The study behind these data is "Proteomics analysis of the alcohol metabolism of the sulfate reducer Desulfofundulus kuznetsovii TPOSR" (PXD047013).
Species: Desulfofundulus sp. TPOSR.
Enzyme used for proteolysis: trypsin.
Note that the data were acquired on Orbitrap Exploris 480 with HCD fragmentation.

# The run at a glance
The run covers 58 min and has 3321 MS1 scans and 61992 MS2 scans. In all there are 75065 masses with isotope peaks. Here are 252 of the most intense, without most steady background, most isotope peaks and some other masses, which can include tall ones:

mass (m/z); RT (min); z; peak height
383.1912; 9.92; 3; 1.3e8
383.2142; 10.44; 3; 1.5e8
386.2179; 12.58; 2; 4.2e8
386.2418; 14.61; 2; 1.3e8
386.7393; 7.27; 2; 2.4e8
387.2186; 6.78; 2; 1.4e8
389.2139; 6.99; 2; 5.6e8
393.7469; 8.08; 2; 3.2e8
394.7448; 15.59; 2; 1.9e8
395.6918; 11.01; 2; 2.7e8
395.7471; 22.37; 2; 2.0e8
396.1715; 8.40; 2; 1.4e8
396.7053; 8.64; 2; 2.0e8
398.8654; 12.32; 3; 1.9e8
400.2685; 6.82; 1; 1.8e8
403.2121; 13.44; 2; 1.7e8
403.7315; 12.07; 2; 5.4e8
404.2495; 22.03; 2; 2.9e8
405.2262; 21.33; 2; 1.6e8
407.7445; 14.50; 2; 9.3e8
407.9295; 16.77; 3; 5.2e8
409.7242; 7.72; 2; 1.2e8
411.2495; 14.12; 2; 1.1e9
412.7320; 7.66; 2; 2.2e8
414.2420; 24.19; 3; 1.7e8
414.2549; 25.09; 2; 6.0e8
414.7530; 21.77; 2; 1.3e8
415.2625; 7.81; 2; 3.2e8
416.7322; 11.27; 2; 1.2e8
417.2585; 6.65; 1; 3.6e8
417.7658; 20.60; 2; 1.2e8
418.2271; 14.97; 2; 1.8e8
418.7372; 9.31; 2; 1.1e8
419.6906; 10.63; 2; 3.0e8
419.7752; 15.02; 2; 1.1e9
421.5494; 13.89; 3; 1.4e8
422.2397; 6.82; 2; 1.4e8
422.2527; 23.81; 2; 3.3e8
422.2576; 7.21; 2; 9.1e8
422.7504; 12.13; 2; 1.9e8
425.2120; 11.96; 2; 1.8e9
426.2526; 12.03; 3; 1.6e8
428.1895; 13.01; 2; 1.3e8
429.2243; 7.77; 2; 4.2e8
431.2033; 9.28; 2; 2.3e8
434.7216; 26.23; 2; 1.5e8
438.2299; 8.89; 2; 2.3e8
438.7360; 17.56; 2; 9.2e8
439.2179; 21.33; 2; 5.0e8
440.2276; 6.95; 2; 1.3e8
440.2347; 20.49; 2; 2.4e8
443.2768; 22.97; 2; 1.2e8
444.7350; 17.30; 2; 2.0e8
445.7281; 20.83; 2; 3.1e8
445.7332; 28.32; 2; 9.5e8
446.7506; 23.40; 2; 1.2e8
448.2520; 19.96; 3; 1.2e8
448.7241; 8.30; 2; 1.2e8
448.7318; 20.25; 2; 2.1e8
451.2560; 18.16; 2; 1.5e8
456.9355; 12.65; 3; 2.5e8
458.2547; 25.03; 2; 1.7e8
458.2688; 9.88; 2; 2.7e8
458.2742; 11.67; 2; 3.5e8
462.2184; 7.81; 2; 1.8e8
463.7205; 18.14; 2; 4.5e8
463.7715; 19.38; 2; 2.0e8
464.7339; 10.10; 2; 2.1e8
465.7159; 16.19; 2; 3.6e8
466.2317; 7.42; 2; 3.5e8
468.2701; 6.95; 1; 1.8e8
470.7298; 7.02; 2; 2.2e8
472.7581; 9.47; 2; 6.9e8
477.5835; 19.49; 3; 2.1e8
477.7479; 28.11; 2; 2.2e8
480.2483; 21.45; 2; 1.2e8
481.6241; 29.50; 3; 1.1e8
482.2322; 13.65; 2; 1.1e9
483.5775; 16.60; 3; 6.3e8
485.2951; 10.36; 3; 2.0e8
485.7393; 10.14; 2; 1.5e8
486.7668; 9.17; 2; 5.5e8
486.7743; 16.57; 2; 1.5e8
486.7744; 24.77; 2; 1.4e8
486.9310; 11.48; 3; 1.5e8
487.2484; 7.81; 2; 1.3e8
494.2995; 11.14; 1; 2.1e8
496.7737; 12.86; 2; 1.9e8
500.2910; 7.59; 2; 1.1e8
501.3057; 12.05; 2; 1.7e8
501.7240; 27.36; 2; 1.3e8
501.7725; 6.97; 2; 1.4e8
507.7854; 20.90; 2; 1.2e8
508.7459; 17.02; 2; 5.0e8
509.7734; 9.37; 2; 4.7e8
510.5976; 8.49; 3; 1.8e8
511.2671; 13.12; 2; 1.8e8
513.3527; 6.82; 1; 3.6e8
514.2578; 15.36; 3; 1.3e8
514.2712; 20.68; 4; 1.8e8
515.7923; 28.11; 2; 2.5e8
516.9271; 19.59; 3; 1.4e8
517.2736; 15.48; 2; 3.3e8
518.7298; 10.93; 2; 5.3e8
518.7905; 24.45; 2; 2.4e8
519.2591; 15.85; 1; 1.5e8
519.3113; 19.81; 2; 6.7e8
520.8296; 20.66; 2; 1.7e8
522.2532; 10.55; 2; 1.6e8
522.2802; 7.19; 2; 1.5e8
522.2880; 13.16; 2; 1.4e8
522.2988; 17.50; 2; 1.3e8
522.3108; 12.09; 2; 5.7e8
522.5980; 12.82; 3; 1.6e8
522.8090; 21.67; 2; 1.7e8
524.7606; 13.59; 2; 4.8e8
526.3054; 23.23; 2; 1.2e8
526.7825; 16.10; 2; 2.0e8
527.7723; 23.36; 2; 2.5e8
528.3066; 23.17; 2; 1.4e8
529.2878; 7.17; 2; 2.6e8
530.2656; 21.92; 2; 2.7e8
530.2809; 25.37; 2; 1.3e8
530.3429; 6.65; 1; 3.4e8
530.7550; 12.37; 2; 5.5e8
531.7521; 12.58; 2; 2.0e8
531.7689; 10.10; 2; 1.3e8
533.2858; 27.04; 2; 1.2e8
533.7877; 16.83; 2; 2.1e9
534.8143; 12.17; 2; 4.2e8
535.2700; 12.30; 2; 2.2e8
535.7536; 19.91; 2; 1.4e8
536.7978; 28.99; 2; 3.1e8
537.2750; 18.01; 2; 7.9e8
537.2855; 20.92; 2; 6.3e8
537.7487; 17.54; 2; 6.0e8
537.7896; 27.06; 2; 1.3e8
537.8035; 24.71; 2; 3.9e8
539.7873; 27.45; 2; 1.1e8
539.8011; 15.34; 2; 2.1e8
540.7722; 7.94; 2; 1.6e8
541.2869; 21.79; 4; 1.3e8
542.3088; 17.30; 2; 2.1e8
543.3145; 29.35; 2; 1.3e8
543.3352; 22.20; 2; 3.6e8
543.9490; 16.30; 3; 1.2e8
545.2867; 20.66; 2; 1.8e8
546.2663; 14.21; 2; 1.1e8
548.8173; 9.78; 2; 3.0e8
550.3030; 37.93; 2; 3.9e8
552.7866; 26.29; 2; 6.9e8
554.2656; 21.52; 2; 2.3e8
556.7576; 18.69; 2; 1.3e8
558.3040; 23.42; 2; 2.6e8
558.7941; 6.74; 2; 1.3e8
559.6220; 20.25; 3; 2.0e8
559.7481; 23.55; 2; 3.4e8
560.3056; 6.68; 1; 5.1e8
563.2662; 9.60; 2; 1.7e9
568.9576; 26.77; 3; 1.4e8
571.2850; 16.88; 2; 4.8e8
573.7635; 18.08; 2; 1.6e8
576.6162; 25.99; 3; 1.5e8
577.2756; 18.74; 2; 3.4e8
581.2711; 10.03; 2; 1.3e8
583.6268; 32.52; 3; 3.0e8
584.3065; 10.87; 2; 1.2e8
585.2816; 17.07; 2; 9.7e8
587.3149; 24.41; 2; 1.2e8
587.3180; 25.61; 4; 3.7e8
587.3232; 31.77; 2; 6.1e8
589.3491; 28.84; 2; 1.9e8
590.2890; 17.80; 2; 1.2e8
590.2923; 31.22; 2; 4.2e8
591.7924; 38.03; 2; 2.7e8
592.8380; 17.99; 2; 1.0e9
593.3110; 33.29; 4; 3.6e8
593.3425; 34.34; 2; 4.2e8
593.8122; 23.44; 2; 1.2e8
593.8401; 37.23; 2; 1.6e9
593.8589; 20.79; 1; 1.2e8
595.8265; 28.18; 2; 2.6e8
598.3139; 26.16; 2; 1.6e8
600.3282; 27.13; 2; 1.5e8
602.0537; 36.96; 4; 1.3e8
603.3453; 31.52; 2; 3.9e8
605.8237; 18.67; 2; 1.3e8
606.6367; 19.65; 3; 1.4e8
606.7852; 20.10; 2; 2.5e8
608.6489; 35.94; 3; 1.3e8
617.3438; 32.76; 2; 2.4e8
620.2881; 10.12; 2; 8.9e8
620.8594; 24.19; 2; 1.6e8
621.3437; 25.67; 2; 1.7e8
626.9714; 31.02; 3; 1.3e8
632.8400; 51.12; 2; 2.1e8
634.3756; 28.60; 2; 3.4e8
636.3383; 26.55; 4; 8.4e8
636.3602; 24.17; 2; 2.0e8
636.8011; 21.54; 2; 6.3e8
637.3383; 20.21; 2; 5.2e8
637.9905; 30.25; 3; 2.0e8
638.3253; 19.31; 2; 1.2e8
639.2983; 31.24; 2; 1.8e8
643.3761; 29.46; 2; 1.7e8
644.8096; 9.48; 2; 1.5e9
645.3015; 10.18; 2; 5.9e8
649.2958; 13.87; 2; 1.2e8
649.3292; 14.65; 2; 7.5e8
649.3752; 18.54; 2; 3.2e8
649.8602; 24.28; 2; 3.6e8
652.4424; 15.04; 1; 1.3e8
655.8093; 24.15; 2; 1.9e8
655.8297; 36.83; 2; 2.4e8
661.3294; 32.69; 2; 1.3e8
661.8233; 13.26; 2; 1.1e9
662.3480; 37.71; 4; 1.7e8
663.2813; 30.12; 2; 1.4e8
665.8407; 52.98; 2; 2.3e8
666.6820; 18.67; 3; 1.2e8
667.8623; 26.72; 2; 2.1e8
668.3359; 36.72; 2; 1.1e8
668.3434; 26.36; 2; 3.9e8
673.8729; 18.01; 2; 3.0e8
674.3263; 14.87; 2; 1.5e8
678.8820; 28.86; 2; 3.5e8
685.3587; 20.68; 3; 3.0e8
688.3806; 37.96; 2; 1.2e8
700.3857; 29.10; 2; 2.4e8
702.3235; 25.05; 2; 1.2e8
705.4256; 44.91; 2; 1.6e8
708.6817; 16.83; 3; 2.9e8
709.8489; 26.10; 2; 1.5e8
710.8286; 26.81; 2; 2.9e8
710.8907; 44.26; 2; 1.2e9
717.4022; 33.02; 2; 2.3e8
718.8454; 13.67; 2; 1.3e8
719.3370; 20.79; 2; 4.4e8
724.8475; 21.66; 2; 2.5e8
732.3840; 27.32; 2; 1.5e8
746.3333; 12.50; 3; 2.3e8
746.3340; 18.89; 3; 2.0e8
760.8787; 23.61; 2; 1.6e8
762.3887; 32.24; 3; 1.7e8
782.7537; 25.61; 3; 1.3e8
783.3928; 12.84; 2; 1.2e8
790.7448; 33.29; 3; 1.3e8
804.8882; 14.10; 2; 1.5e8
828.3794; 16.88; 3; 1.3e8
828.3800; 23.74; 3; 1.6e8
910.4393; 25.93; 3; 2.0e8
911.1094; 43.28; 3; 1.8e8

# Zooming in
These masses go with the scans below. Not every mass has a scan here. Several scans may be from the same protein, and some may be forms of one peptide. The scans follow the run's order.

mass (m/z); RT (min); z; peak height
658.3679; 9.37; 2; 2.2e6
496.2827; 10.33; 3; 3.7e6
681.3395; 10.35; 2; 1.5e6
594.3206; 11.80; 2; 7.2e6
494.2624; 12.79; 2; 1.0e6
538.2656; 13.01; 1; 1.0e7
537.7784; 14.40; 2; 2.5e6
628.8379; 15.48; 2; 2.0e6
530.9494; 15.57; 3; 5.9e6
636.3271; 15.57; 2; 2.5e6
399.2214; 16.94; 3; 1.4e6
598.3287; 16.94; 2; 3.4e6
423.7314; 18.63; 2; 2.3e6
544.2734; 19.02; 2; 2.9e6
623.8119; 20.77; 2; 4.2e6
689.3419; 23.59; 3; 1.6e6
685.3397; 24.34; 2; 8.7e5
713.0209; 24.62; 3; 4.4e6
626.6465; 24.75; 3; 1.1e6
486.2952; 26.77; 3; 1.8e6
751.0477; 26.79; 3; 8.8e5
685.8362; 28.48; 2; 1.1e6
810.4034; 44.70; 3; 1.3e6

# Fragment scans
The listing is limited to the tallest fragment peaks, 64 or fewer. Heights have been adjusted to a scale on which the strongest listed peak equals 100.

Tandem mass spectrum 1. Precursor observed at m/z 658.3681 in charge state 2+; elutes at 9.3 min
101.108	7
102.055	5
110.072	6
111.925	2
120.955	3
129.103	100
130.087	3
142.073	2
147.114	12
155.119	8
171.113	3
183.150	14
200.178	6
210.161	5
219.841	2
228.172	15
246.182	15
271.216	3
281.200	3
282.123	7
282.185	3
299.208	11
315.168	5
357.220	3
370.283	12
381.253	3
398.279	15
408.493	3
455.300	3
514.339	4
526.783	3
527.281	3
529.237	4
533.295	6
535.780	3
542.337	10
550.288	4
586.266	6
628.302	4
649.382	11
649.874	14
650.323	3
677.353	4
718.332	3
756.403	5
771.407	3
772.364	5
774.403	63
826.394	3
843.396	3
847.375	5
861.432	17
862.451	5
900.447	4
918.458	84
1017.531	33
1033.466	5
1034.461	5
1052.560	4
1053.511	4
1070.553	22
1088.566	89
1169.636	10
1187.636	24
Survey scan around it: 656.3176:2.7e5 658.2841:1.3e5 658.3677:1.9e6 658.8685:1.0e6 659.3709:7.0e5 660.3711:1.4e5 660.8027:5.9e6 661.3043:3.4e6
Candidates, best first: {"KVAVGSPGSGTEVK": "99%"}
Source protein: TAXI family TRAP transporter solute-binding subunit (GFC01_12870, A0A6N7IT73, Desulfofundulus thermobenzoicus)
Marked peaks: y1 at 147.11, y2 at 246.18, y5 at 533.30, y7 at 677.35, y8 at 774.40, y9 at 861.43, y10 at 918.46, y11 at 1017.53, y12 at 1088.57, y13 at 1187.64, b2 at 228.17, b3 at 299.21, b4 at 398.28, b5 at 455.30, b6 at 542.34, b12 at 1070.55, b12 2+ at 535.78, y1-H2O at 129.10, y1-NH3 at 130.09, y3-H2O at 357.22, y10-H2O at 900.45, b2-H2O at 210.16, b3-H2O at 281.20, b3-NH3 at 282.19, b4-NH3 at 381.25, a1 at 101.11, a2 at 200.18, a3 at 271.22, a4 at 370.28, a6 at 514.34, int VA at 171.11, int AVGS at 315.17, immonium E at 102.06

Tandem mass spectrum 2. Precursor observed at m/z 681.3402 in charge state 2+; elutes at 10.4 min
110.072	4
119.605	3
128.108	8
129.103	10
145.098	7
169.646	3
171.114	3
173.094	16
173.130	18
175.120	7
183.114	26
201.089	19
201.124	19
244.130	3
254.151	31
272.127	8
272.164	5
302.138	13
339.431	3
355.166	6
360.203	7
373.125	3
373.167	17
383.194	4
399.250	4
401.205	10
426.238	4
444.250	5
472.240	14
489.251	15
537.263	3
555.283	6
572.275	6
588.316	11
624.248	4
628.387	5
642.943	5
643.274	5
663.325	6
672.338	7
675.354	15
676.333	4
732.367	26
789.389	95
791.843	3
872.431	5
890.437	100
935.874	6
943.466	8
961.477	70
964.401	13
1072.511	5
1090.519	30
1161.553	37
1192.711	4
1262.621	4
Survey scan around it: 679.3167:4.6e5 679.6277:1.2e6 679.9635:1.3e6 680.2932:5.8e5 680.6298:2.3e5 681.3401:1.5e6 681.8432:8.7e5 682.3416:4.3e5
Candidates, best first: {"VTAEATGGSVENAR": "99%"}
Source protein: TAXI family TRAP transporter solute-binding subunit (GFC01_12870, A0A6N7IT73, Desulfofundulus thermobenzoicus)
Marked peaks: y1 at 175.12, y3 at 360.20, y4 at 489.25, y5 at 588.32, y6 at 675.35, y7 at 732.37, y8 at 789.39, y9 at 890.44, y10 at 961.48, y11 at 1090.52, y12 at 1161.55, y13 at 1262.62, b2 at 201.12, b3 at 272.16, b4 at 401.21, b5 at 472.24, y9-H2O at 872.43, y10-H2O at 943.47, y11-H2O at 1072.51, y12-H2O 2+ at 572.28, b2-H2O at 183.11, b3-H2O at 254.15, b4-H2O at 383.19, b6-H2O at 555.28, a2 at 173.13, a5 at 444.25, precursor-H2O 2+ at 672.34, int TA-CO at 145.10, int TA at 173.09, int AE at 201.09, int GSV at 244.13, int AEA at 272.13, int TAE at 302.14

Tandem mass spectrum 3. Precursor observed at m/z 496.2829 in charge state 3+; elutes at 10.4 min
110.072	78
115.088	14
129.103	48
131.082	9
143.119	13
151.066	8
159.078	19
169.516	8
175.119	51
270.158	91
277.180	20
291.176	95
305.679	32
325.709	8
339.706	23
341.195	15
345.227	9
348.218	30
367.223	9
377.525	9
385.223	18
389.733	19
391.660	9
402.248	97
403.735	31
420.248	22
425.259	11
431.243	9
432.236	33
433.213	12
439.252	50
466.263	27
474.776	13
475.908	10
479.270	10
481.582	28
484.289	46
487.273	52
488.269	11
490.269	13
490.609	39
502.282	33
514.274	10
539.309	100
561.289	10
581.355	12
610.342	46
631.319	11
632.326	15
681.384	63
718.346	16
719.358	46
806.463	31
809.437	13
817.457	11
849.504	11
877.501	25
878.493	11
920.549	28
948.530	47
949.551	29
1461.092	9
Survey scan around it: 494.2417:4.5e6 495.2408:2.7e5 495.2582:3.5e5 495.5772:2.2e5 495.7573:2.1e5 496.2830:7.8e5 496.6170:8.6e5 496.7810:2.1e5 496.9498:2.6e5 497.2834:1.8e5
Candidates, best first: {"LDRVPPQAAHGVAR": "99%"}
Source protein: Valine--tRNA ligase (valS, A0A1M6FKP0, Desulfofundulus thermosubterraneus)
Marked peaks: y1 at 175.12, y3 at 345.23, y4 at 402.25, y5 at 539.31, y5 2+ at 270.16, y6 at 610.34, y6 2+ at 305.68, y7 at 681.38, y7 2+ at 341.20, y8 at 809.44, y10 2+ at 502.28, y12 3+ at 420.25, b3 at 385.22, b4 at 484.29, b5 at 581.36, b5 2+ at 291.18, b6 2+ at 339.71, b7 at 806.46, b7 2+ at 403.74, b8 at 877.50, b8 2+ at 439.25, b9 at 948.53, b9 2+ at 474.78, b9-NH3 2+ at 466.26, a8 at 849.50, precursor-H2O 3+ at 490.27, precursor-NH3 3+ at 490.61, immonium H at 110.07

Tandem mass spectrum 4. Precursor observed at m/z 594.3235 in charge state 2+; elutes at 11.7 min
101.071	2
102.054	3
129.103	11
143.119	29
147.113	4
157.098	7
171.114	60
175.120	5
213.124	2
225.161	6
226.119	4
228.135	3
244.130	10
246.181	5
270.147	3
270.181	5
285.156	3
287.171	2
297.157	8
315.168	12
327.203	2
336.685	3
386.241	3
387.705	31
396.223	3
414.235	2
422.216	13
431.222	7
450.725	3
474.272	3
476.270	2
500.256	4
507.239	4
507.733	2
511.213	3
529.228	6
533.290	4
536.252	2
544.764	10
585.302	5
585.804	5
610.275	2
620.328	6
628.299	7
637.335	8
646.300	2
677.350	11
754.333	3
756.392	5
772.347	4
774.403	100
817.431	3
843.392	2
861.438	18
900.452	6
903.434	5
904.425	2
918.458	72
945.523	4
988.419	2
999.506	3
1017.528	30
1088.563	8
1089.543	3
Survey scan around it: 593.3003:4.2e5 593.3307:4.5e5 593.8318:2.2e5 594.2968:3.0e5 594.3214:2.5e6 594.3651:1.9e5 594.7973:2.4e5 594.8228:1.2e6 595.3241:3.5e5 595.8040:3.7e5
Against scan 1, this peptide measures about 128.09 Da lighter. Recurring here: that scan's y2, y5, y7, y8, y9, y10, y11 and y12. Shifted by that mass: that scan's b3 to 171.11 (b2 here), b5 to 327.20 (b4 here).
Candidates, best first: {"VAVGSPGSGTEVK": "99%"}
Source protein: TAXI family TRAP transporter solute-binding subunit (GFC01_12870, A0A6N7IT73, Desulfofundulus thermobenzoicus)
Marked peaks: y1 at 147.11, y2 at 246.18, y4 at 476.27, y5 at 533.29, y6 at 620.33, y7 at 677.35, y8 at 774.40, y8 2+ at 387.71, y9 at 861.44, y9 2+ at 431.22, y10 at 918.46, y11 at 1017.53, y12 at 1088.56, b2 at 171.11, b3 at 270.18, b4 at 327.20, b5 at 414.24, y1-H2O at 129.10, y8-H2O at 756.39, y9-H2O 2+ at 422.22, y10-H2O at 900.45, y10-H2O 2+ at 450.73, y11-H2O at 999.51, y11-H2O 2+ at 500.26, b5-H2O at 396.22, b8-H2O at 637.34, a2 at 143.12, a5 at 386.24, precursor-NH3 2+ at 585.80, int VG at 157.10, int VGS-H2O at 226.12, int AVG at 228.14, int VGS at 244.13, int AVGS at 315.17, int PGSGTE at 529.23

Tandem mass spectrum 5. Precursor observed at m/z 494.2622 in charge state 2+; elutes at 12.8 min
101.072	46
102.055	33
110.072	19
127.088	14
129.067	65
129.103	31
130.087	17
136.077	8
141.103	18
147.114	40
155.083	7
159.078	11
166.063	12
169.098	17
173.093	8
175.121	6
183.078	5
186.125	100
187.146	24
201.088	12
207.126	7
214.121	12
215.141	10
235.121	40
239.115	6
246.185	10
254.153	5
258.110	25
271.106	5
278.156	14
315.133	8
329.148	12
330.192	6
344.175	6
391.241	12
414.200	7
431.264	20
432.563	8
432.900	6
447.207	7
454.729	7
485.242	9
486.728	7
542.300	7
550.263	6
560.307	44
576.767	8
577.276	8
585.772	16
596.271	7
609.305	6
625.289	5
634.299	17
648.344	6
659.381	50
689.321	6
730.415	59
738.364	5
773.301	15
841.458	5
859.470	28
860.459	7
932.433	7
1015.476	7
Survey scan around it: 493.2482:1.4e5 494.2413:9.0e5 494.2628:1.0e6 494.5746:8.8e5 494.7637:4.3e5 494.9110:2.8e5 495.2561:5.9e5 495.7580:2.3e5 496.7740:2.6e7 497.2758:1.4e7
Candidates, best first: {"GAEAVENAVK": "99%"}
Source protein: (S)-3-amino-2-methylpropionate transaminase (SAMN02745219_03246, A0A1M6LV49, Desulfofundulus thermosubterraneus)
Marked peaks: y1 at 147.11, y2 at 246.19, y4 at 431.26, y5 at 560.31, y6 at 659.38, y6 2+ at 330.19, y7 at 730.42, b2 at 129.07, b3 at 258.11, b4 at 329.15, y1-H2O at 129.10, y1-NH3 at 130.09, y5-H2O at 542.30, a2 at 101.07, int ENA at 315.13, int AVEN at 414.20, immonium E at 102.06

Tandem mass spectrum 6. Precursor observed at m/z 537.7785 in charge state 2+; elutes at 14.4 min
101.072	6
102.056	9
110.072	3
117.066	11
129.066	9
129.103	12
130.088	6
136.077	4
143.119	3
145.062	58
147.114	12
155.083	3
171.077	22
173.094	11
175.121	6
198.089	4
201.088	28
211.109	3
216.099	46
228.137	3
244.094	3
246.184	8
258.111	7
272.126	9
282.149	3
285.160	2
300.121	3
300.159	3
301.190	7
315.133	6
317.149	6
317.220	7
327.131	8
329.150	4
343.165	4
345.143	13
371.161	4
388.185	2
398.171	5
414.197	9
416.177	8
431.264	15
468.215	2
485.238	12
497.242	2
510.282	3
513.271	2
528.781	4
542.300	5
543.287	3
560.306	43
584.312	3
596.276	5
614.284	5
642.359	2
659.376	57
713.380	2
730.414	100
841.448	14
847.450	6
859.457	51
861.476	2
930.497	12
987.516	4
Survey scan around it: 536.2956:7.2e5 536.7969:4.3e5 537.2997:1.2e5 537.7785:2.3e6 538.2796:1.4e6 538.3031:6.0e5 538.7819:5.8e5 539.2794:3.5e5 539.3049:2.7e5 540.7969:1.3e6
Against scan 5, the neutral mass is about 87.03 Da heavier. The peaks in common include scan 5's y1, y2, y4, y5, y6 and y7. Shifted by that mass: scan 5's b2 to 216.10 (b3 here), b3 to 345.14 (b4 here), b4 to 416.18 (b5 here).
Candidates, best first: {"SGAEAVENAVK": "99%"}
Source protein: (S)-3-amino-2-methylpropionate transaminase (SAMN02745219_03246, A0A1M6LV49, Desulfofundulus thermosubterraneus)
Marked peaks: y1 at 147.11, y2 at 246.18, y3 at 317.22, y4 at 431.26, y5 at 560.31, y6 at 659.38, y7 at 730.41, y8 at 859.46, y9 at 930.50, y10 at 987.52, b2 at 145.06, b3 at 216.10, b4 at 345.14, b5 at 416.18, y1-H2O at 129.10, y1-NH3 at 130.09, y5-H2O at 542.30, y7-NH3 at 713.38, y8-H2O at 841.45, b3-H2O at 198.09, b4-H2O at 327.13, b5-H2O at 398.17, b6-H2O at 497.24, a2 at 117.07, a4 at 317.15, a5 at 388.19, int GA-CO at 101.07, int GA at 129.07, int AE-CO at 173.09, int AE at 201.09, int EN at 244.09, int GAE at 258.11, int AEA at 272.13, int EAV-H2O at 282.15, int NAV at 285.16, int EAV at 300.16, int ENA at 315.13, int GAEA at 329.15, int VEN at 343.17, immonium E at 102.06

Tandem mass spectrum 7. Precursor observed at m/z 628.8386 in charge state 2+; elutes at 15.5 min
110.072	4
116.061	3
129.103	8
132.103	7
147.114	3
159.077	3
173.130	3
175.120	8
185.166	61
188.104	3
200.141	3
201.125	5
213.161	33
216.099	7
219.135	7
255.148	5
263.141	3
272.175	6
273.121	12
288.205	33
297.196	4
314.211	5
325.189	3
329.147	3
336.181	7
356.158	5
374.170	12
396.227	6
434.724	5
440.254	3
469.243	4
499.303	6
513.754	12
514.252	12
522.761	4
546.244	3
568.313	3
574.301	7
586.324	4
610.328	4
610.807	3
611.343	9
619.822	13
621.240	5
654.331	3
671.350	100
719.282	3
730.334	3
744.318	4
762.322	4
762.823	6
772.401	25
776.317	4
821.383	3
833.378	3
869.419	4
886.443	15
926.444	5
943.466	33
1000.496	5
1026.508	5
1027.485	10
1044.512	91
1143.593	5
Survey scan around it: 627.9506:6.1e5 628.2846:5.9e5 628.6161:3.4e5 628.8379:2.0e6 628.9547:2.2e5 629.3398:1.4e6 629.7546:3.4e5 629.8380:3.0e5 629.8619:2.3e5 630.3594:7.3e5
Candidates, best first: {"LVTGNTPGNDLR": "99%"}
Source protein: Valine--tRNA ligase (valS, A0A1M6FKP0, Desulfofundulus thermosubterraneus)
Marked peaks: y1 at 175.12, y2 at 288.21, y5 at 574.30, y6 at 671.35, y6 2+ at 336.18, y7 at 772.40, y8 at 886.44, y9 at 943.47, y10 at 1044.51, y10 2+ at 522.76, y11 at 1143.59, b2 at 213.16, b3 at 314.21, b6 at 586.32, y6-NH3 at 654.33, y8-NH3 at 869.42, y8-H2O 2+ at 434.72, y9-NH3 at 926.44, y10-H2O at 1026.51, y10-NH3 at 1027.49, y10-H2O 2+ at 513.75, y10-NH3 2+ at 514.25, b6-H2O at 568.31, a2 at 185.17, int TG at 159.08, int VT-CO at 173.13, int NT-CO at 188.10, int VT at 201.13, int NT at 216.10, int TGN at 273.12, int TGNT at 374.17

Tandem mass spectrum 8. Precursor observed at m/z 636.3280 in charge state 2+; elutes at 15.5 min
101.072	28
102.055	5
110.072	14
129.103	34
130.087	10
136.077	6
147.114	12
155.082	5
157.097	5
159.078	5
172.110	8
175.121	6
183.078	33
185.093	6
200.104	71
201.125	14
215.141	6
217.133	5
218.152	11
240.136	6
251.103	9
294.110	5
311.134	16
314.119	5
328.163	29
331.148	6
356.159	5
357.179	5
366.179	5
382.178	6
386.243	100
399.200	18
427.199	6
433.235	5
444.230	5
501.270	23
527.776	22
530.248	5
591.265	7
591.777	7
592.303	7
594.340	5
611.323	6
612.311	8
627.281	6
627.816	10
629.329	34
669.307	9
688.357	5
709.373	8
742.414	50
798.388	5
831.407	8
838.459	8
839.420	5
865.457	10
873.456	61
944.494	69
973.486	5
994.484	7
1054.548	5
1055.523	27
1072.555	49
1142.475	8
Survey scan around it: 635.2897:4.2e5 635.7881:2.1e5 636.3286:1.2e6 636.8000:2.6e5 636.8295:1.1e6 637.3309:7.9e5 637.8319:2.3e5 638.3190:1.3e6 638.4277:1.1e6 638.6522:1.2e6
Candidates, best first: {"AQQAMLQDPAAK": "99%"}
Source protein: Cell fate regulator YlbF, YheA/YmcA/DUF963 family (Controls sporulation, competence, biofilm development) (SAMN02745219_00453, A0A1M6BMU0, Desulfofundulus thermosubterraneus)
Marked peaks: y1 at 147.11, y2 at 218.15, y4 at 386.24, y5 at 501.27, y6 at 629.33, y7 at 742.41, y8 at 873.46, y9 at 944.49, y10 at 1072.56, b2 at 200.10, b3 at 328.16, b4 at 399.20, b5 at 530.25, y1-H2O at 129.10, y1-NH3 at 130.09, y2-NH3 at 201.13, y6-H2O at 611.32, y10-H2O at 1054.55, y10-NH3 at 1055.52, y10-H2O 2+ at 527.78, y11-NH3 2+ at 592.30, b2-NH3 at 183.08, b3-NH3 at 311.13, b4-NH3 at 382.18, a2 at 172.11, precursor-NH3 2+ at 627.82, int PAA at 240.14, int QAM at 331.15, int LQD at 357.18, int QAML at 444.23, immonium Q at 101.07

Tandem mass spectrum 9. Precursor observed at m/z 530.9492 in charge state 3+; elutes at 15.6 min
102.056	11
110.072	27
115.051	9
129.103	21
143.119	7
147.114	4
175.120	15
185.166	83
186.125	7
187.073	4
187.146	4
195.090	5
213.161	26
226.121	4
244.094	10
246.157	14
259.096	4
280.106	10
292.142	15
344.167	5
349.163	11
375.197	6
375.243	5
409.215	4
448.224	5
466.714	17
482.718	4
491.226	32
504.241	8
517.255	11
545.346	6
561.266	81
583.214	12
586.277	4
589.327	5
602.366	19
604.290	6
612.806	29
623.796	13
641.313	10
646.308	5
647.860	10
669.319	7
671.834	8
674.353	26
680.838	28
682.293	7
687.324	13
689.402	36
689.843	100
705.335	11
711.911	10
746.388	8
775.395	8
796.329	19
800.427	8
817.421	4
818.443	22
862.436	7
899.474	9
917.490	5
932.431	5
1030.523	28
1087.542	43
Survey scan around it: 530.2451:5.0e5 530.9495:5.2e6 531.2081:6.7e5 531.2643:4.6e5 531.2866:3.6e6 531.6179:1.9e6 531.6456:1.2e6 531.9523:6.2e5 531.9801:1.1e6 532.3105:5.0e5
Candidates, best first: {"VLPGHGPASTIGEEAR": "99%"}
Source protein: Glyoxylase, beta-lactamase superfamily II (SAMN02745219_02307, A0A1M6IEQ9, Desulfofundulus thermosubterraneus)
Marked peaks: y1 at 175.12, y2 at 246.16, y3 at 375.20, y4 at 504.24, y5 at 561.27, y6 at 674.35, y7 at 775.40, y8 at 862.44, y10 at 1030.52, y11 at 1087.54, y12 2+ at 612.81, y13 2+ at 641.31, y14 2+ at 689.84, y15 2+ at 746.39, b2 at 213.16, b10 at 917.49, y12-NH3 2+ at 604.29, y14-H2O 2+ at 680.84, b10-H2O at 899.47, a2 at 185.17, int GE at 187.07, int GH at 195.09, int GPA at 226.12, int EE at 259.10, int PGH at 292.14, int PGHG at 349.16, int PGHGPA at 517.26, immonium E at 102.06, immonium H at 110.07

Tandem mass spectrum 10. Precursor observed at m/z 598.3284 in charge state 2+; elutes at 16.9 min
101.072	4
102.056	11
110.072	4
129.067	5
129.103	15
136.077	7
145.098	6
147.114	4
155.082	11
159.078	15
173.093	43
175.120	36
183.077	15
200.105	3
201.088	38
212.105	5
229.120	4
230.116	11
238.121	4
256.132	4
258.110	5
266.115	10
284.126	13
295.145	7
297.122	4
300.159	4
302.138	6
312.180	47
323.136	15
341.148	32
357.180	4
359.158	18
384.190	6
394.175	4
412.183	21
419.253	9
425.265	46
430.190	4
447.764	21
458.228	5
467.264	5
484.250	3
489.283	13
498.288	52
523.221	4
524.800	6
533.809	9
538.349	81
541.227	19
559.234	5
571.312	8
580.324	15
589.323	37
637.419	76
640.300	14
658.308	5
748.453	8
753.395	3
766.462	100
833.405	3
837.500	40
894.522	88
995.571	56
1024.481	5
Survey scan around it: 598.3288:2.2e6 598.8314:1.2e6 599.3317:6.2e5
Candidates, best first: {"EATGAEVLIHR": "99%"}
Source protein: Glyoxylase, beta-lactamase superfamily II (SAMN02745219_02307, A0A1M6IEQ9, Desulfofundulus thermosubterraneus)
Marked peaks: y1 at 175.12, y2 at 312.18, y3 at 425.27, y4 at 538.35, y5 at 637.42, y6 at 766.46, y7 at 837.50, y7 2+ at 419.25, y8 at 894.52, y8 2+ at 447.76, y9 at 995.57, y9 2+ at 498.29, y10 2+ at 533.81, b2 at 201.09, b3 at 302.14, b4 at 359.16, b6 at 559.23, b7 at 658.31, y6-H2O at 748.45, y9-H2O 2+ at 489.28, y10-H2O 2+ at 524.80, b2-H2O at 183.08, b3-H2O at 284.13, b4-H2O at 341.15, b5-H2O at 412.18, b6-H2O at 541.23, b7-H2O at 640.30, a1 at 102.06, a2 at 173.09, precursor-H2O 2+ at 589.32, int GA-CO at 101.07, int GA at 129.07, int TG at 159.08, int ATG-H2O at 212.11, int EV at 229.12, int ATG at 230.12, int GAE at 258.11, int AEV at 300.16, int GAEV at 357.18, immonium H at 110.07

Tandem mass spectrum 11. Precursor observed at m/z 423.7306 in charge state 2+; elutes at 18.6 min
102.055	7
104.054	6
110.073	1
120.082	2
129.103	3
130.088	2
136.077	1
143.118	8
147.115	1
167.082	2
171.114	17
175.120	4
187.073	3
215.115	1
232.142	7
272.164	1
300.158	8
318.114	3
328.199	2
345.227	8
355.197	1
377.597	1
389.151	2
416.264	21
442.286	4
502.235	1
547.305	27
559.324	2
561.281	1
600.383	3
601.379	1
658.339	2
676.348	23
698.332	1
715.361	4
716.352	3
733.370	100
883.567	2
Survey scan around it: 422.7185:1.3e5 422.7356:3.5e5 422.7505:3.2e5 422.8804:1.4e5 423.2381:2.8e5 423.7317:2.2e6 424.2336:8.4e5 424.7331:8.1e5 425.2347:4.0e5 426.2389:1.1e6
Candidates, best first: {"IGEMALGR": "99%"}
Source protein: (S)-3-amino-2-methylpropionate transaminase (SAMN02745219_03246, A0A1M6LV49, Desulfofundulus thermosubterraneus)
Marked peaks: y1 at 175.12, y2 at 232.14, y3 at 345.23, y4 at 416.26, y5 at 547.31, y6 at 676.35, y7 at 733.37, b2 at 171.11, b3 at 300.16, b5 at 502.24, y2-NH3 at 215.12, y3-NH3 at 328.20, y6-H2O at 658.34, y7-H2O at 715.36, a2 at 143.12, a3 at 272.16, int GE at 187.07, int GEM at 318.11, int GEMA at 389.15, immonium E at 102.06, immonium M at 104.05

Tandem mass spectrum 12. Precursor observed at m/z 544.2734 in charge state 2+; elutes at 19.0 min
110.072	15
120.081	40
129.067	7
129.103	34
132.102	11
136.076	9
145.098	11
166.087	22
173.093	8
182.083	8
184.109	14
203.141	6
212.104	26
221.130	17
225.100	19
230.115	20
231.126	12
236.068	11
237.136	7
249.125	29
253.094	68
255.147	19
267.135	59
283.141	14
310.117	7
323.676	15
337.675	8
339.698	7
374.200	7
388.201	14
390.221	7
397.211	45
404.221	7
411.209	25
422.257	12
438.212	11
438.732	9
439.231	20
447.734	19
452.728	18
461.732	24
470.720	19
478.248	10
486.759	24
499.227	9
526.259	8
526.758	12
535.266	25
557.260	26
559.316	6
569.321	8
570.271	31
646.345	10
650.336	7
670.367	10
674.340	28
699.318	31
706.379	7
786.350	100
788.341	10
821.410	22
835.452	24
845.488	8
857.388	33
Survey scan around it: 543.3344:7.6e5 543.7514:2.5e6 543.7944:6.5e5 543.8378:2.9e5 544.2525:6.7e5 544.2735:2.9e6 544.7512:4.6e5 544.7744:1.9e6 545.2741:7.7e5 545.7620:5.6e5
Candidates, best first: {"DHGKHVFTF": "99%"}
Source protein: Formylmethanofuran dehydrogenase, subunit E (SAMN02745219_02682, A0A1M6JRN0, Desulfofundulus thermosubterraneus)
Marked peaks: y1 at 166.09, y2 at 267.14, y5 at 650.34, y7 at 835.45, y8 2+ at 486.76, b2 at 253.09, b3 at 310.12, b4 at 438.21, b6 at 674.34, b6 2+ at 337.68, b7 at 821.41, b7 2+ at 411.21, b8 2+ at 461.73, y2-H2O at 249.13, y8-NH3 2+ at 478.25, b5-H2O at 557.26, b8-H2O 2+ at 452.73, a2 at 225.10, a6 at 646.35, precursor-H2O 2+ at 535.27, int HV at 237.14, immonium H at 110.07, immonium F at 120.08

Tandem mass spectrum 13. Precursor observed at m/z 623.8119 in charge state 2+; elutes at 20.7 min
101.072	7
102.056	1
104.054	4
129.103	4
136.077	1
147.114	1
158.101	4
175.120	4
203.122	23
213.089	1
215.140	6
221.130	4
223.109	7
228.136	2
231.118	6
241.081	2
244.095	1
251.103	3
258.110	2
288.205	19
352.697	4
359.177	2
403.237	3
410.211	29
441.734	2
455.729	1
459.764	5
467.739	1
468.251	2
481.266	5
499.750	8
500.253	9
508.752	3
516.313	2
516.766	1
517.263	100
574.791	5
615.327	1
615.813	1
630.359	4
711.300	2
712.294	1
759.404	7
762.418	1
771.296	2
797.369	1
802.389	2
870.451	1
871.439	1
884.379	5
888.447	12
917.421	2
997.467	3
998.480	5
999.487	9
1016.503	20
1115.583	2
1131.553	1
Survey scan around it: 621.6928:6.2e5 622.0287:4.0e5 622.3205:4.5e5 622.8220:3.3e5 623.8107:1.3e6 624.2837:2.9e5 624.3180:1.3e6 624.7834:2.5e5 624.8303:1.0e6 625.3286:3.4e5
Candidates, best first: {"MVQEENLDIR": "99%"}
Source protein: UPF0210 protein SAMN02745219_00114 (SAMN02745219_00114, A0A1M6AEU4, Desulfofundulus thermosubterraneus)
Marked peaks: y1 at 175.12, y2 at 288.21, y3 at 403.24, y4 at 516.31, y5 at 630.36, y6 at 759.40, y7 at 888.45, y8 at 1016.50, y8 2+ at 508.75, y9 at 1115.58, b2 at 231.12, b3 at 359.18, y8-NH3 at 999.49, y8-H2O 2+ at 499.75, a2 at 203.12, immonium Q at 101.07, immonium E at 102.06, immonium M at 104.05, y8-H2O 2+ M+1 at 500.25

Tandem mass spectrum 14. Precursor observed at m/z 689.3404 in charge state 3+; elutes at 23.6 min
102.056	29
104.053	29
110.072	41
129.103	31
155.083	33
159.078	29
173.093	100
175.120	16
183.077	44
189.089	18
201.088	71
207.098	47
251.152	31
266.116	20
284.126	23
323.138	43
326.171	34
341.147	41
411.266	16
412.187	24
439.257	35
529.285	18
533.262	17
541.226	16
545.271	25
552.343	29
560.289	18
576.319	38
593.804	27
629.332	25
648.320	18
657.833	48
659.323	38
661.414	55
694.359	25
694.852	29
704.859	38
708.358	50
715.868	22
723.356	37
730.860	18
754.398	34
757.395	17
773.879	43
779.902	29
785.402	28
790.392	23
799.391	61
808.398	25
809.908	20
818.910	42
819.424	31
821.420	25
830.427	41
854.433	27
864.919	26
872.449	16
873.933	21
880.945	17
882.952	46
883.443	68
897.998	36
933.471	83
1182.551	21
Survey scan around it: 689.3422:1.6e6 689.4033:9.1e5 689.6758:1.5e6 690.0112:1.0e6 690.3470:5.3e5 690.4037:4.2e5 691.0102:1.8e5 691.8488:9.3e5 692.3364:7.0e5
Compared with scan 10, this peptide measures about 870.36 Da heavier. The peaks in common include scan 10's b2. Moved by the same mass, divided by the ion's charge: scan 10's y2 to 1182.55 (y10 here), y7 2+ to 854.43 (y15 2+ here), y8 2+ to 882.95 (y16 2+ here), y9 2+ to 933.47 (y17 2+ here).
Candidates, best first: {"EATGAEVLIHRDDAHMLTS": "99%"}
Source protein: Glyoxylase, beta-lactamase superfamily II (SAMN02745219_02307, A0A1M6IEQ9, Desulfofundulus thermosubterraneus)
Marked peaks: y2 at 207.10, y6 at 659.32, y10 at 1182.55, y11 2+ at 648.32, y12 2+ at 704.86, y13 2+ at 754.40, y14 2+ at 818.91, y15 2+ at 854.43, y16 2+ at 882.95, y17 2+ at 933.47, b2 at 201.09, b15 2+ at 808.40, y2-H2O at 189.09, y14-H2O 2+ at 809.91, y16-H2O 2+ at 873.93, b2-H2O at 183.08, b3-H2O at 284.13, b4-H2O at 341.15, b5-H2O at 412.19, b6-H2O at 541.23, b14-H2O 2+ at 730.86, b15-H2O 2+ at 799.39, b16-H2O 2+ at 864.92, a1 at 102.06, a2 at 173.09, int TG at 159.08, int IH at 251.15, immonium M at 104.05, immonium H at 110.07

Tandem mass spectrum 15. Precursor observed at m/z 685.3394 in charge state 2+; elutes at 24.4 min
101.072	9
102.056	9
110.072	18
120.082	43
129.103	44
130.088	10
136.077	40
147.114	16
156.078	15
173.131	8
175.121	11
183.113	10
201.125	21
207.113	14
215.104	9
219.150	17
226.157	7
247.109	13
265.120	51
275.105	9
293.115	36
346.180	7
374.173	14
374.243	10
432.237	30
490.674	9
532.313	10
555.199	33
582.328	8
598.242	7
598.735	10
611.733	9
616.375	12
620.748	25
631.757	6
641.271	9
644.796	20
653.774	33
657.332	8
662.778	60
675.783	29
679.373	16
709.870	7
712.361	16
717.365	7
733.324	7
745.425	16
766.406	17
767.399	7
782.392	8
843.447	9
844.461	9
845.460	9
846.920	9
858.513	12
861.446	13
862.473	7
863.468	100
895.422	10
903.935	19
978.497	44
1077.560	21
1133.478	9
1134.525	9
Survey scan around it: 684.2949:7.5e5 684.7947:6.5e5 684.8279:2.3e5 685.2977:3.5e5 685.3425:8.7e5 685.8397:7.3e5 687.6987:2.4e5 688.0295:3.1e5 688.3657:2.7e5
Candidates, best first: {"EYVDPSFGTGAVK": "99%"}
Source protein: Valine--tRNA ligase (valS, A0A1M6FKP0, Desulfofundulus thermosubterraneus)
Marked peaks: y1 at 147.11, y4 at 374.24, y6 at 532.31, y7 at 679.37, y8 at 766.41, y9 at 863.47, y9 2+ at 432.24, y10 at 978.50, y11 at 1077.56, b2 at 293.12, y1-H2O at 129.10, y1-NH3 at 130.09, y9-H2O at 845.46, b2-H2O at 275.11, b3-H2O at 374.17, a1 at 102.06, a2 at 265.12, int VD at 215.10, immonium F at 120.08, immonium Y at 136.08

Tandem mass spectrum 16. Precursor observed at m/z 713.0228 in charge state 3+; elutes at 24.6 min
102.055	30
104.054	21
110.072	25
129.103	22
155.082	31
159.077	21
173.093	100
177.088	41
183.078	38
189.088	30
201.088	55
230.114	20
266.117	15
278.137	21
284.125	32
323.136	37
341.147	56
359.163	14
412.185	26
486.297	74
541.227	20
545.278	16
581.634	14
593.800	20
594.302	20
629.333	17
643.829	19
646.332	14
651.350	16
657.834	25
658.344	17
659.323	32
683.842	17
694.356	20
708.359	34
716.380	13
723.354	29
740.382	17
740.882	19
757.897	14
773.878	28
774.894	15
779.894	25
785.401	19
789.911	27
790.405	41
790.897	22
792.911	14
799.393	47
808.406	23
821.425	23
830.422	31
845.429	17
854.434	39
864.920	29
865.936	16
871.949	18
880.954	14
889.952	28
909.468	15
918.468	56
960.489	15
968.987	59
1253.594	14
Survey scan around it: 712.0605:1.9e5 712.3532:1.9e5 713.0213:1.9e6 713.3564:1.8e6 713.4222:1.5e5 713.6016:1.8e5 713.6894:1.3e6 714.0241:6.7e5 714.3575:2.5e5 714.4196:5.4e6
Compared with scan 14, the neutral mass is about 71.05 Da heavier. Shared peaks include that scan's b2 and b15 2+. Moved by the same mass, divided by the ion's charge: that scan's y2 to 278.14 (y3 here), y10 to 1253.59 (y11 here), y11 2+ to 683.84 (y12 2+ here), y12 2+ to 740.38 (y13 2+ here), y13 2+ to 789.91 (y14 2+ here).
Candidates, best first: {"EATGAEVLIHRDDAHMLTSA": "99%"}
Source protein: Glyoxylase, beta-lactamase superfamily II (SAMN02745219_02307, A0A1M6IEQ9, Desulfofundulus thermosubterraneus)
Marked peaks: y2 at 177.09, y3 at 278.14, y6 at 659.32, y11 at 1253.59, y12 2+ at 683.84, y13 2+ at 740.38, y14 2+ at 789.91, y15 2+ at 854.43, y16 2+ at 889.95, y17 2+ at 918.47, y18 2+ at 968.99, y18 3+ at 646.33, b2 at 201.09, b4 at 359.16, b15 2+ at 808.41, y2-H2O at 159.08, y15-H2O 2+ at 845.43, y16-H2O 2+ at 880.95, y17-H2O 2+ at 909.47, y18-NH3 2+ at 960.49, b2-H2O at 183.08, b3-H2O at 284.13, b4-H2O at 341.15, b5-H2O at 412.19, b6-H2O at 541.23, b15-H2O 2+ at 799.39, b16-H2O 2+ at 864.92, a1 at 102.06, a2 at 173.09, int TS at 189.09, int ATG at 230.11, immonium M at 104.05, immonium H at 110.07, y13 2+ M+1 at 740.88, y14 2+ M+1 at 790.41

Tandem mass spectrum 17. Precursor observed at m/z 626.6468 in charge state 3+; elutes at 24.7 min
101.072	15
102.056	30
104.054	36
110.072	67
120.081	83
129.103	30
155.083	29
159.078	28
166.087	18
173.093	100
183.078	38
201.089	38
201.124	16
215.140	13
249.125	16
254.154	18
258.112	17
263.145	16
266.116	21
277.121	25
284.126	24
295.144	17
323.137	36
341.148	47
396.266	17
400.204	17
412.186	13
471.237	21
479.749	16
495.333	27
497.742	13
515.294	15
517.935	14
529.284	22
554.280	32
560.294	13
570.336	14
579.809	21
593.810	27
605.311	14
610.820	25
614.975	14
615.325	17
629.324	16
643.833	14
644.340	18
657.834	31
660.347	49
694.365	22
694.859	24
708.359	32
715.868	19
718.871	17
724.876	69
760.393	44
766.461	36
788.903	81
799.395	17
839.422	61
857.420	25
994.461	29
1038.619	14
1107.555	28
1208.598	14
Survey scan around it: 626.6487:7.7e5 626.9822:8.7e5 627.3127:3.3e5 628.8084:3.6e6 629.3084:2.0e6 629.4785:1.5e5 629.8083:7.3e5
Against scan 14, this peptide measures about 188.08 Da lighter. Recurring here: that scan's b2. Shifted by that mass, divided by the ion's charge: scan 14's y6 to 471.24 (y4 here), y10 to 994.46 (y8 here), y11 2+ to 554.28 (y9 2+ here), y12 2+ to 610.82 (y10 2+ here), y13 2+ to 660.35 (y11 2+ here).
Candidates, best first: {"EATGAEVLIHRDDAHML": "99%"}
Source protein: Glyoxylase, beta-lactamase superfamily II (SAMN02745219_02307, A0A1M6IEQ9, Desulfofundulus thermosubterraneus)
Marked peaks: y2 at 263.15, y3 at 400.20, y4 at 471.24, y8 at 994.46, y8 2+ at 497.74, y9 at 1107.56, y9 2+ at 554.28, y10 2+ at 610.82, y11 2+ at 660.35, y12 2+ at 724.88, y13 2+ at 760.39, y14 2+ at 788.90, y15 2+ at 839.42, b2 at 201.09, y12-H2O 2+ at 715.87, b2-H2O at 183.08, b3-H2O at 284.13, b4-H2O at 341.15, b5-H2O at 412.19, b15-H2O 2+ at 799.40, a1 at 102.06, a2 at 173.09, int TG at 159.08, int GAE at 258.11, immonium M at 104.05, immonium H at 110.07

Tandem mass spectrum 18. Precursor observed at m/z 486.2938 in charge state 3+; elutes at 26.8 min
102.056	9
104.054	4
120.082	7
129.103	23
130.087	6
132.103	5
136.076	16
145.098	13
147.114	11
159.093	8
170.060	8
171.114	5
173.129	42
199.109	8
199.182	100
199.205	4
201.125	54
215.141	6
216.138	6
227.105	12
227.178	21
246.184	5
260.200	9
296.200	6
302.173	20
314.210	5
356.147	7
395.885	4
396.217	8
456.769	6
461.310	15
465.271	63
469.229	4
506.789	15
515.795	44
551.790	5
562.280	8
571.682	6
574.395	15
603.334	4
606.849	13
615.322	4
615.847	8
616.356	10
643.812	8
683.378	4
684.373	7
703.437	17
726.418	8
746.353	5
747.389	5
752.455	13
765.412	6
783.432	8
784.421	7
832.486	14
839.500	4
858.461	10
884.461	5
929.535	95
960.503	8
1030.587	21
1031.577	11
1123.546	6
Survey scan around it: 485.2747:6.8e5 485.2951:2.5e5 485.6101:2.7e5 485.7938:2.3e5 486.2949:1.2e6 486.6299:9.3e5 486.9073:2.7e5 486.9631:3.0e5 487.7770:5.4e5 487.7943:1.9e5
Candidates, best first: {"LISLTPEQ[Deamidated]ISKVK": "99%"}
Source protein: TAXI family TRAP transporter solute-binding subunit (GFC01_12870, A0A6N7IT73, Desulfofundulus thermobenzoicus)
Marked peaks: y1 at 147.11, y2 at 246.18, y4 at 461.31, y5 at 574.40, y6 at 703.44, y7 at 832.49, y8 at 929.54, y8 2+ at 465.27, y9 at 1030.59, y9 2+ at 515.80, y11 2+ at 615.85, b2 at 227.18, b3 at 314.21, y1-H2O at 129.10, y1-NH3 at 130.09, y9-H2O 2+ at 506.79, y11-H2O 2+ at 606.85, b3-H2O at 296.20, a2 at 199.18, int TP-CO at 171.11, int IS-CO at 173.13, int TP at 199.11, int IS at 201.13, int LT at 215.14, int PE at 227.11, int SLT at 302.17, int PEQ[Deamidated] at 356.15, int PEQ[Deamidated]I at 469.23, immonium E at 102.06

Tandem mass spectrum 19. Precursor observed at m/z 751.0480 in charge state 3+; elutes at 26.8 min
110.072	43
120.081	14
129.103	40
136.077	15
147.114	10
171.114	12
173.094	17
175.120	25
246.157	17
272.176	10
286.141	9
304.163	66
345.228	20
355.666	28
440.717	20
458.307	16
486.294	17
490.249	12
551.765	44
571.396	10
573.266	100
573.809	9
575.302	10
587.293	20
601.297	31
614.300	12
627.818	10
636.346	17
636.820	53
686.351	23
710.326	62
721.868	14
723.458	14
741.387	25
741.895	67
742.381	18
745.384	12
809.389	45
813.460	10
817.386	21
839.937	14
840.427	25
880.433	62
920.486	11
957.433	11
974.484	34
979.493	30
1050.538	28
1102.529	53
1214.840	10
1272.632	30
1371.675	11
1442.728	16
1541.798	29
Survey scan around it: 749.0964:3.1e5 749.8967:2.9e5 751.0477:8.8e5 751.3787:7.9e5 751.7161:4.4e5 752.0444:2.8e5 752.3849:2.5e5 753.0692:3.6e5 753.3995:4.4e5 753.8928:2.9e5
Candidates, best first: {"TTRPETMLGDVAVAVHPGDER": "99%"}
Source protein: Valine--tRNA ligase (valS, A0A1M6FKP0, Desulfofundulus thermosubterraneus)
Marked peaks: y1 at 175.12, y2 at 304.16, y5 at 573.27, y6 at 710.33, y6 2+ at 355.67, y7 at 809.39, y8 at 880.43, y8 2+ at 440.72, y9 at 979.49, y9 2+ at 490.25, y10 at 1050.54, y11 2+ at 575.30, b6 at 686.35, b7 at 817.39, b10 at 1102.53, b10 2+ at 551.77, b11 2+ at 601.30, b12 at 1272.63, b12 2+ at 636.82, b13 at 1371.68, b14 at 1442.73, b14 2+ at 721.87, b15 at 1541.80, b16 2+ at 839.94, b19 2+ at 974.48, b12-H2O 2+ at 627.82, int LG at 171.11, int LGD at 286.14, immonium H at 110.07

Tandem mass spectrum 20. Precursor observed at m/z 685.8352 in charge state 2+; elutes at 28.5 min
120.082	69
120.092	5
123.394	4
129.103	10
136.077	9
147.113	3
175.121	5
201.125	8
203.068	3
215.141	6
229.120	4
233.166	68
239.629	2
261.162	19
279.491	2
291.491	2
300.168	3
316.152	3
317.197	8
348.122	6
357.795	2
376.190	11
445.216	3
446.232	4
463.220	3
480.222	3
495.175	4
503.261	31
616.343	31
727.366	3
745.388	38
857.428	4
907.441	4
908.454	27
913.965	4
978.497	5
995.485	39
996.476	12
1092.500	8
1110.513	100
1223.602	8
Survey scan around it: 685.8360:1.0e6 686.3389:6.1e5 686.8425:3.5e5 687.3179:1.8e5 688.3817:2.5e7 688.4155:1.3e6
Candidates, best first: {"FLDSYELGEAAR": "99%"}
Source protein: Valine--tRNA ligase (valS, A0A1M6FKP0, Desulfofundulus thermosubterraneus)
Marked peaks: y1 at 175.12, y3 at 317.20, y5 at 503.26, y6 at 616.34, y7 at 745.39, y8 at 908.45, y9 at 995.49, y10 at 1110.51, y11 at 1223.60, b2 at 261.16, b3 at 376.19, b4 at 463.22, y3-NH3 at 300.17, y10-H2O at 1092.50, b4-H2O at 445.22, a2 at 233.17, int LD-CO at 201.13, int DS at 203.07, int LD at 229.12, int LDS at 316.15, int DSYE at 495.18, immonium F at 120.08, immonium Y at 136.08

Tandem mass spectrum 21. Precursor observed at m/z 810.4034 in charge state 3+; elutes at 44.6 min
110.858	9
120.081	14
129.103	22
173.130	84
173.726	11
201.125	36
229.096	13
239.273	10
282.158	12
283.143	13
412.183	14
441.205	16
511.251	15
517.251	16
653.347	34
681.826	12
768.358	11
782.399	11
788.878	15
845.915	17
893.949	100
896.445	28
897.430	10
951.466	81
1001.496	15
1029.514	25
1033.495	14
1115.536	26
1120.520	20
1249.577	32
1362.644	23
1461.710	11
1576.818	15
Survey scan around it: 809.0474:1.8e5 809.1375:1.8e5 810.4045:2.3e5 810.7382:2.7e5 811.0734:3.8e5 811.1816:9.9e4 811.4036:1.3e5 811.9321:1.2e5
Candidates, best first: {"SLGNGVDPIDVIESHGADSLRFM": "99%"}
Source protein: Valine--tRNA ligase (valS, A0A1M6FKP0, Desulfofundulus thermosubterraneus)
Marked peaks: y5 at 653.35, y6 at 768.36, y8 at 896.45, y9 at 1033.50, y9 2+ at 517.25, y10 at 1120.52, y11 at 1249.58, y12 at 1362.64, y12 2+ at 681.83, y13 at 1461.71, y14 2+ at 788.88, y16 2+ at 893.95, y17 2+ at 951.47, y19 2+ at 1029.51, b2 at 201.13, b5-NH3 at 412.18, b6-NH3 at 511.25, a2 at 173.13, int GNG at 229.10, immonium F at 120.08

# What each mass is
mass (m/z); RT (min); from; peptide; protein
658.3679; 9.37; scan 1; KVAVGSPGSGTEVK; TAXI family TRAP transporter solute-binding subunit (A0A6N7IT73)
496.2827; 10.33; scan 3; LDRVPPQAAHGVAR; valS
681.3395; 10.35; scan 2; VTAEATGGSVENAR; TAXI family TRAP transporter solute-binding subunit (A0A6N7IT73)
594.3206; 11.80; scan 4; VAVGSPGSGTEVK; TAXI family TRAP transporter solute-binding subunit (A0A6N7IT73)
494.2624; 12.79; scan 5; GAEAVENAVK; (S)-3-amino-2-methylpropionate transaminase (A0A1M6LV49)
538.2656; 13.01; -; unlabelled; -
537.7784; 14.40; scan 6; SGAEAVENAVK; (S)-3-amino-2-methylpropionate transaminase (A0A1M6LV49)
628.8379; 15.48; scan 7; LVTGNTPGNDLR; valS
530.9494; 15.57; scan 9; VLPGHGPASTIGEEAR; Glyoxylase, beta-lactamase superfamily II (A0A1M6IEQ9)
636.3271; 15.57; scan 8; AQQAMLQDPAAK; Cell fate regulator YlbF, YheA/YmcA/DUF963 family (Controls sporulation, competence, biofilm development) (A0A1M6BMU0)
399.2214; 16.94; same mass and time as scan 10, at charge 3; EATGAEVLIHR; Glyoxylase, beta-lactamase superfamily II (A0A1M6IEQ9)
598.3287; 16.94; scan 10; EATGAEVLIHR; Glyoxylase, beta-lactamase superfamily II (A0A1M6IEQ9)
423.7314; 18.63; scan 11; IGEMALGR; (S)-3-amino-2-methylpropionate transaminase (A0A1M6LV49)
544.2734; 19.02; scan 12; DHGKHVFTF; Formylmethanofuran dehydrogenase, subunit E (A0A1M6JRN0)
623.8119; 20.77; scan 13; MVQEENLDIR; UPF0210 protein SAMN02745219_00114 (A0A1M6AEU4)
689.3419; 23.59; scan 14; EATGAEVLIHRDDAHMLTS; Glyoxylase, beta-lactamase superfamily II (A0A1M6IEQ9)
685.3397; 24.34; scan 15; EYVDPSFGTGAVK; valS
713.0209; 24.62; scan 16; EATGAEVLIHRDDAHMLTSA; Glyoxylase, beta-lactamase superfamily II (A0A1M6IEQ9)
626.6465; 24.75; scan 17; EATGAEVLIHRDDAHML; Glyoxylase, beta-lactamase superfamily II (A0A1M6IEQ9)
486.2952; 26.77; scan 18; LISLTPEQ[Deamidated]ISKVK; TAXI family TRAP transporter solute-binding subunit (A0A6N7IT73)
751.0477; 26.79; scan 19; TTRPETMLGDVAVAVHPGDER; valS
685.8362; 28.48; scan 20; FLDSYELGEAAR; valS
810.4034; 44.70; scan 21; SLGNGVDPIDVIESHGADSLRFM; valS

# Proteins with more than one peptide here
- Scans 1, 2, 4 and 18: 4 peptides of TAXI family TRAP transporter solute-binding subunit (GFC01_12870, A0A6N7IT73, Desulfofundulus thermobenzoicus). These scans cover residues 68-81, 146-159 and 218-230 of its 325 residues.
- Scans 3, 7, 15, 19, 20 and 21: 6 peptides of Valine--tRNA ligase (valS, A0A1M6FKP0, Desulfofundulus thermosubterraneus). These scans cover residues 218-238, 262-274, 529-563, 625-636 and 789-802 of its 881 residues.
- Scans 5, 6 and 11: 3 peptides of (S)-3-amino-2-methylpropionate transaminase (SAMN02745219_03246, A0A1M6LV49, Desulfofundulus thermosubterraneus). These scans cover residues 120-130 and 344-351 of its 443 residues.
- Scans 9, 10, 14, 16 and 17: 5 peptides of Glyoxylase, beta-lactamase superfamily II (SAMN02745219_02307, A0A1M6IEQ9, Desulfofundulus thermosubterraneus). These scans cover residues 70-89 and 185-200 of its 209 residues.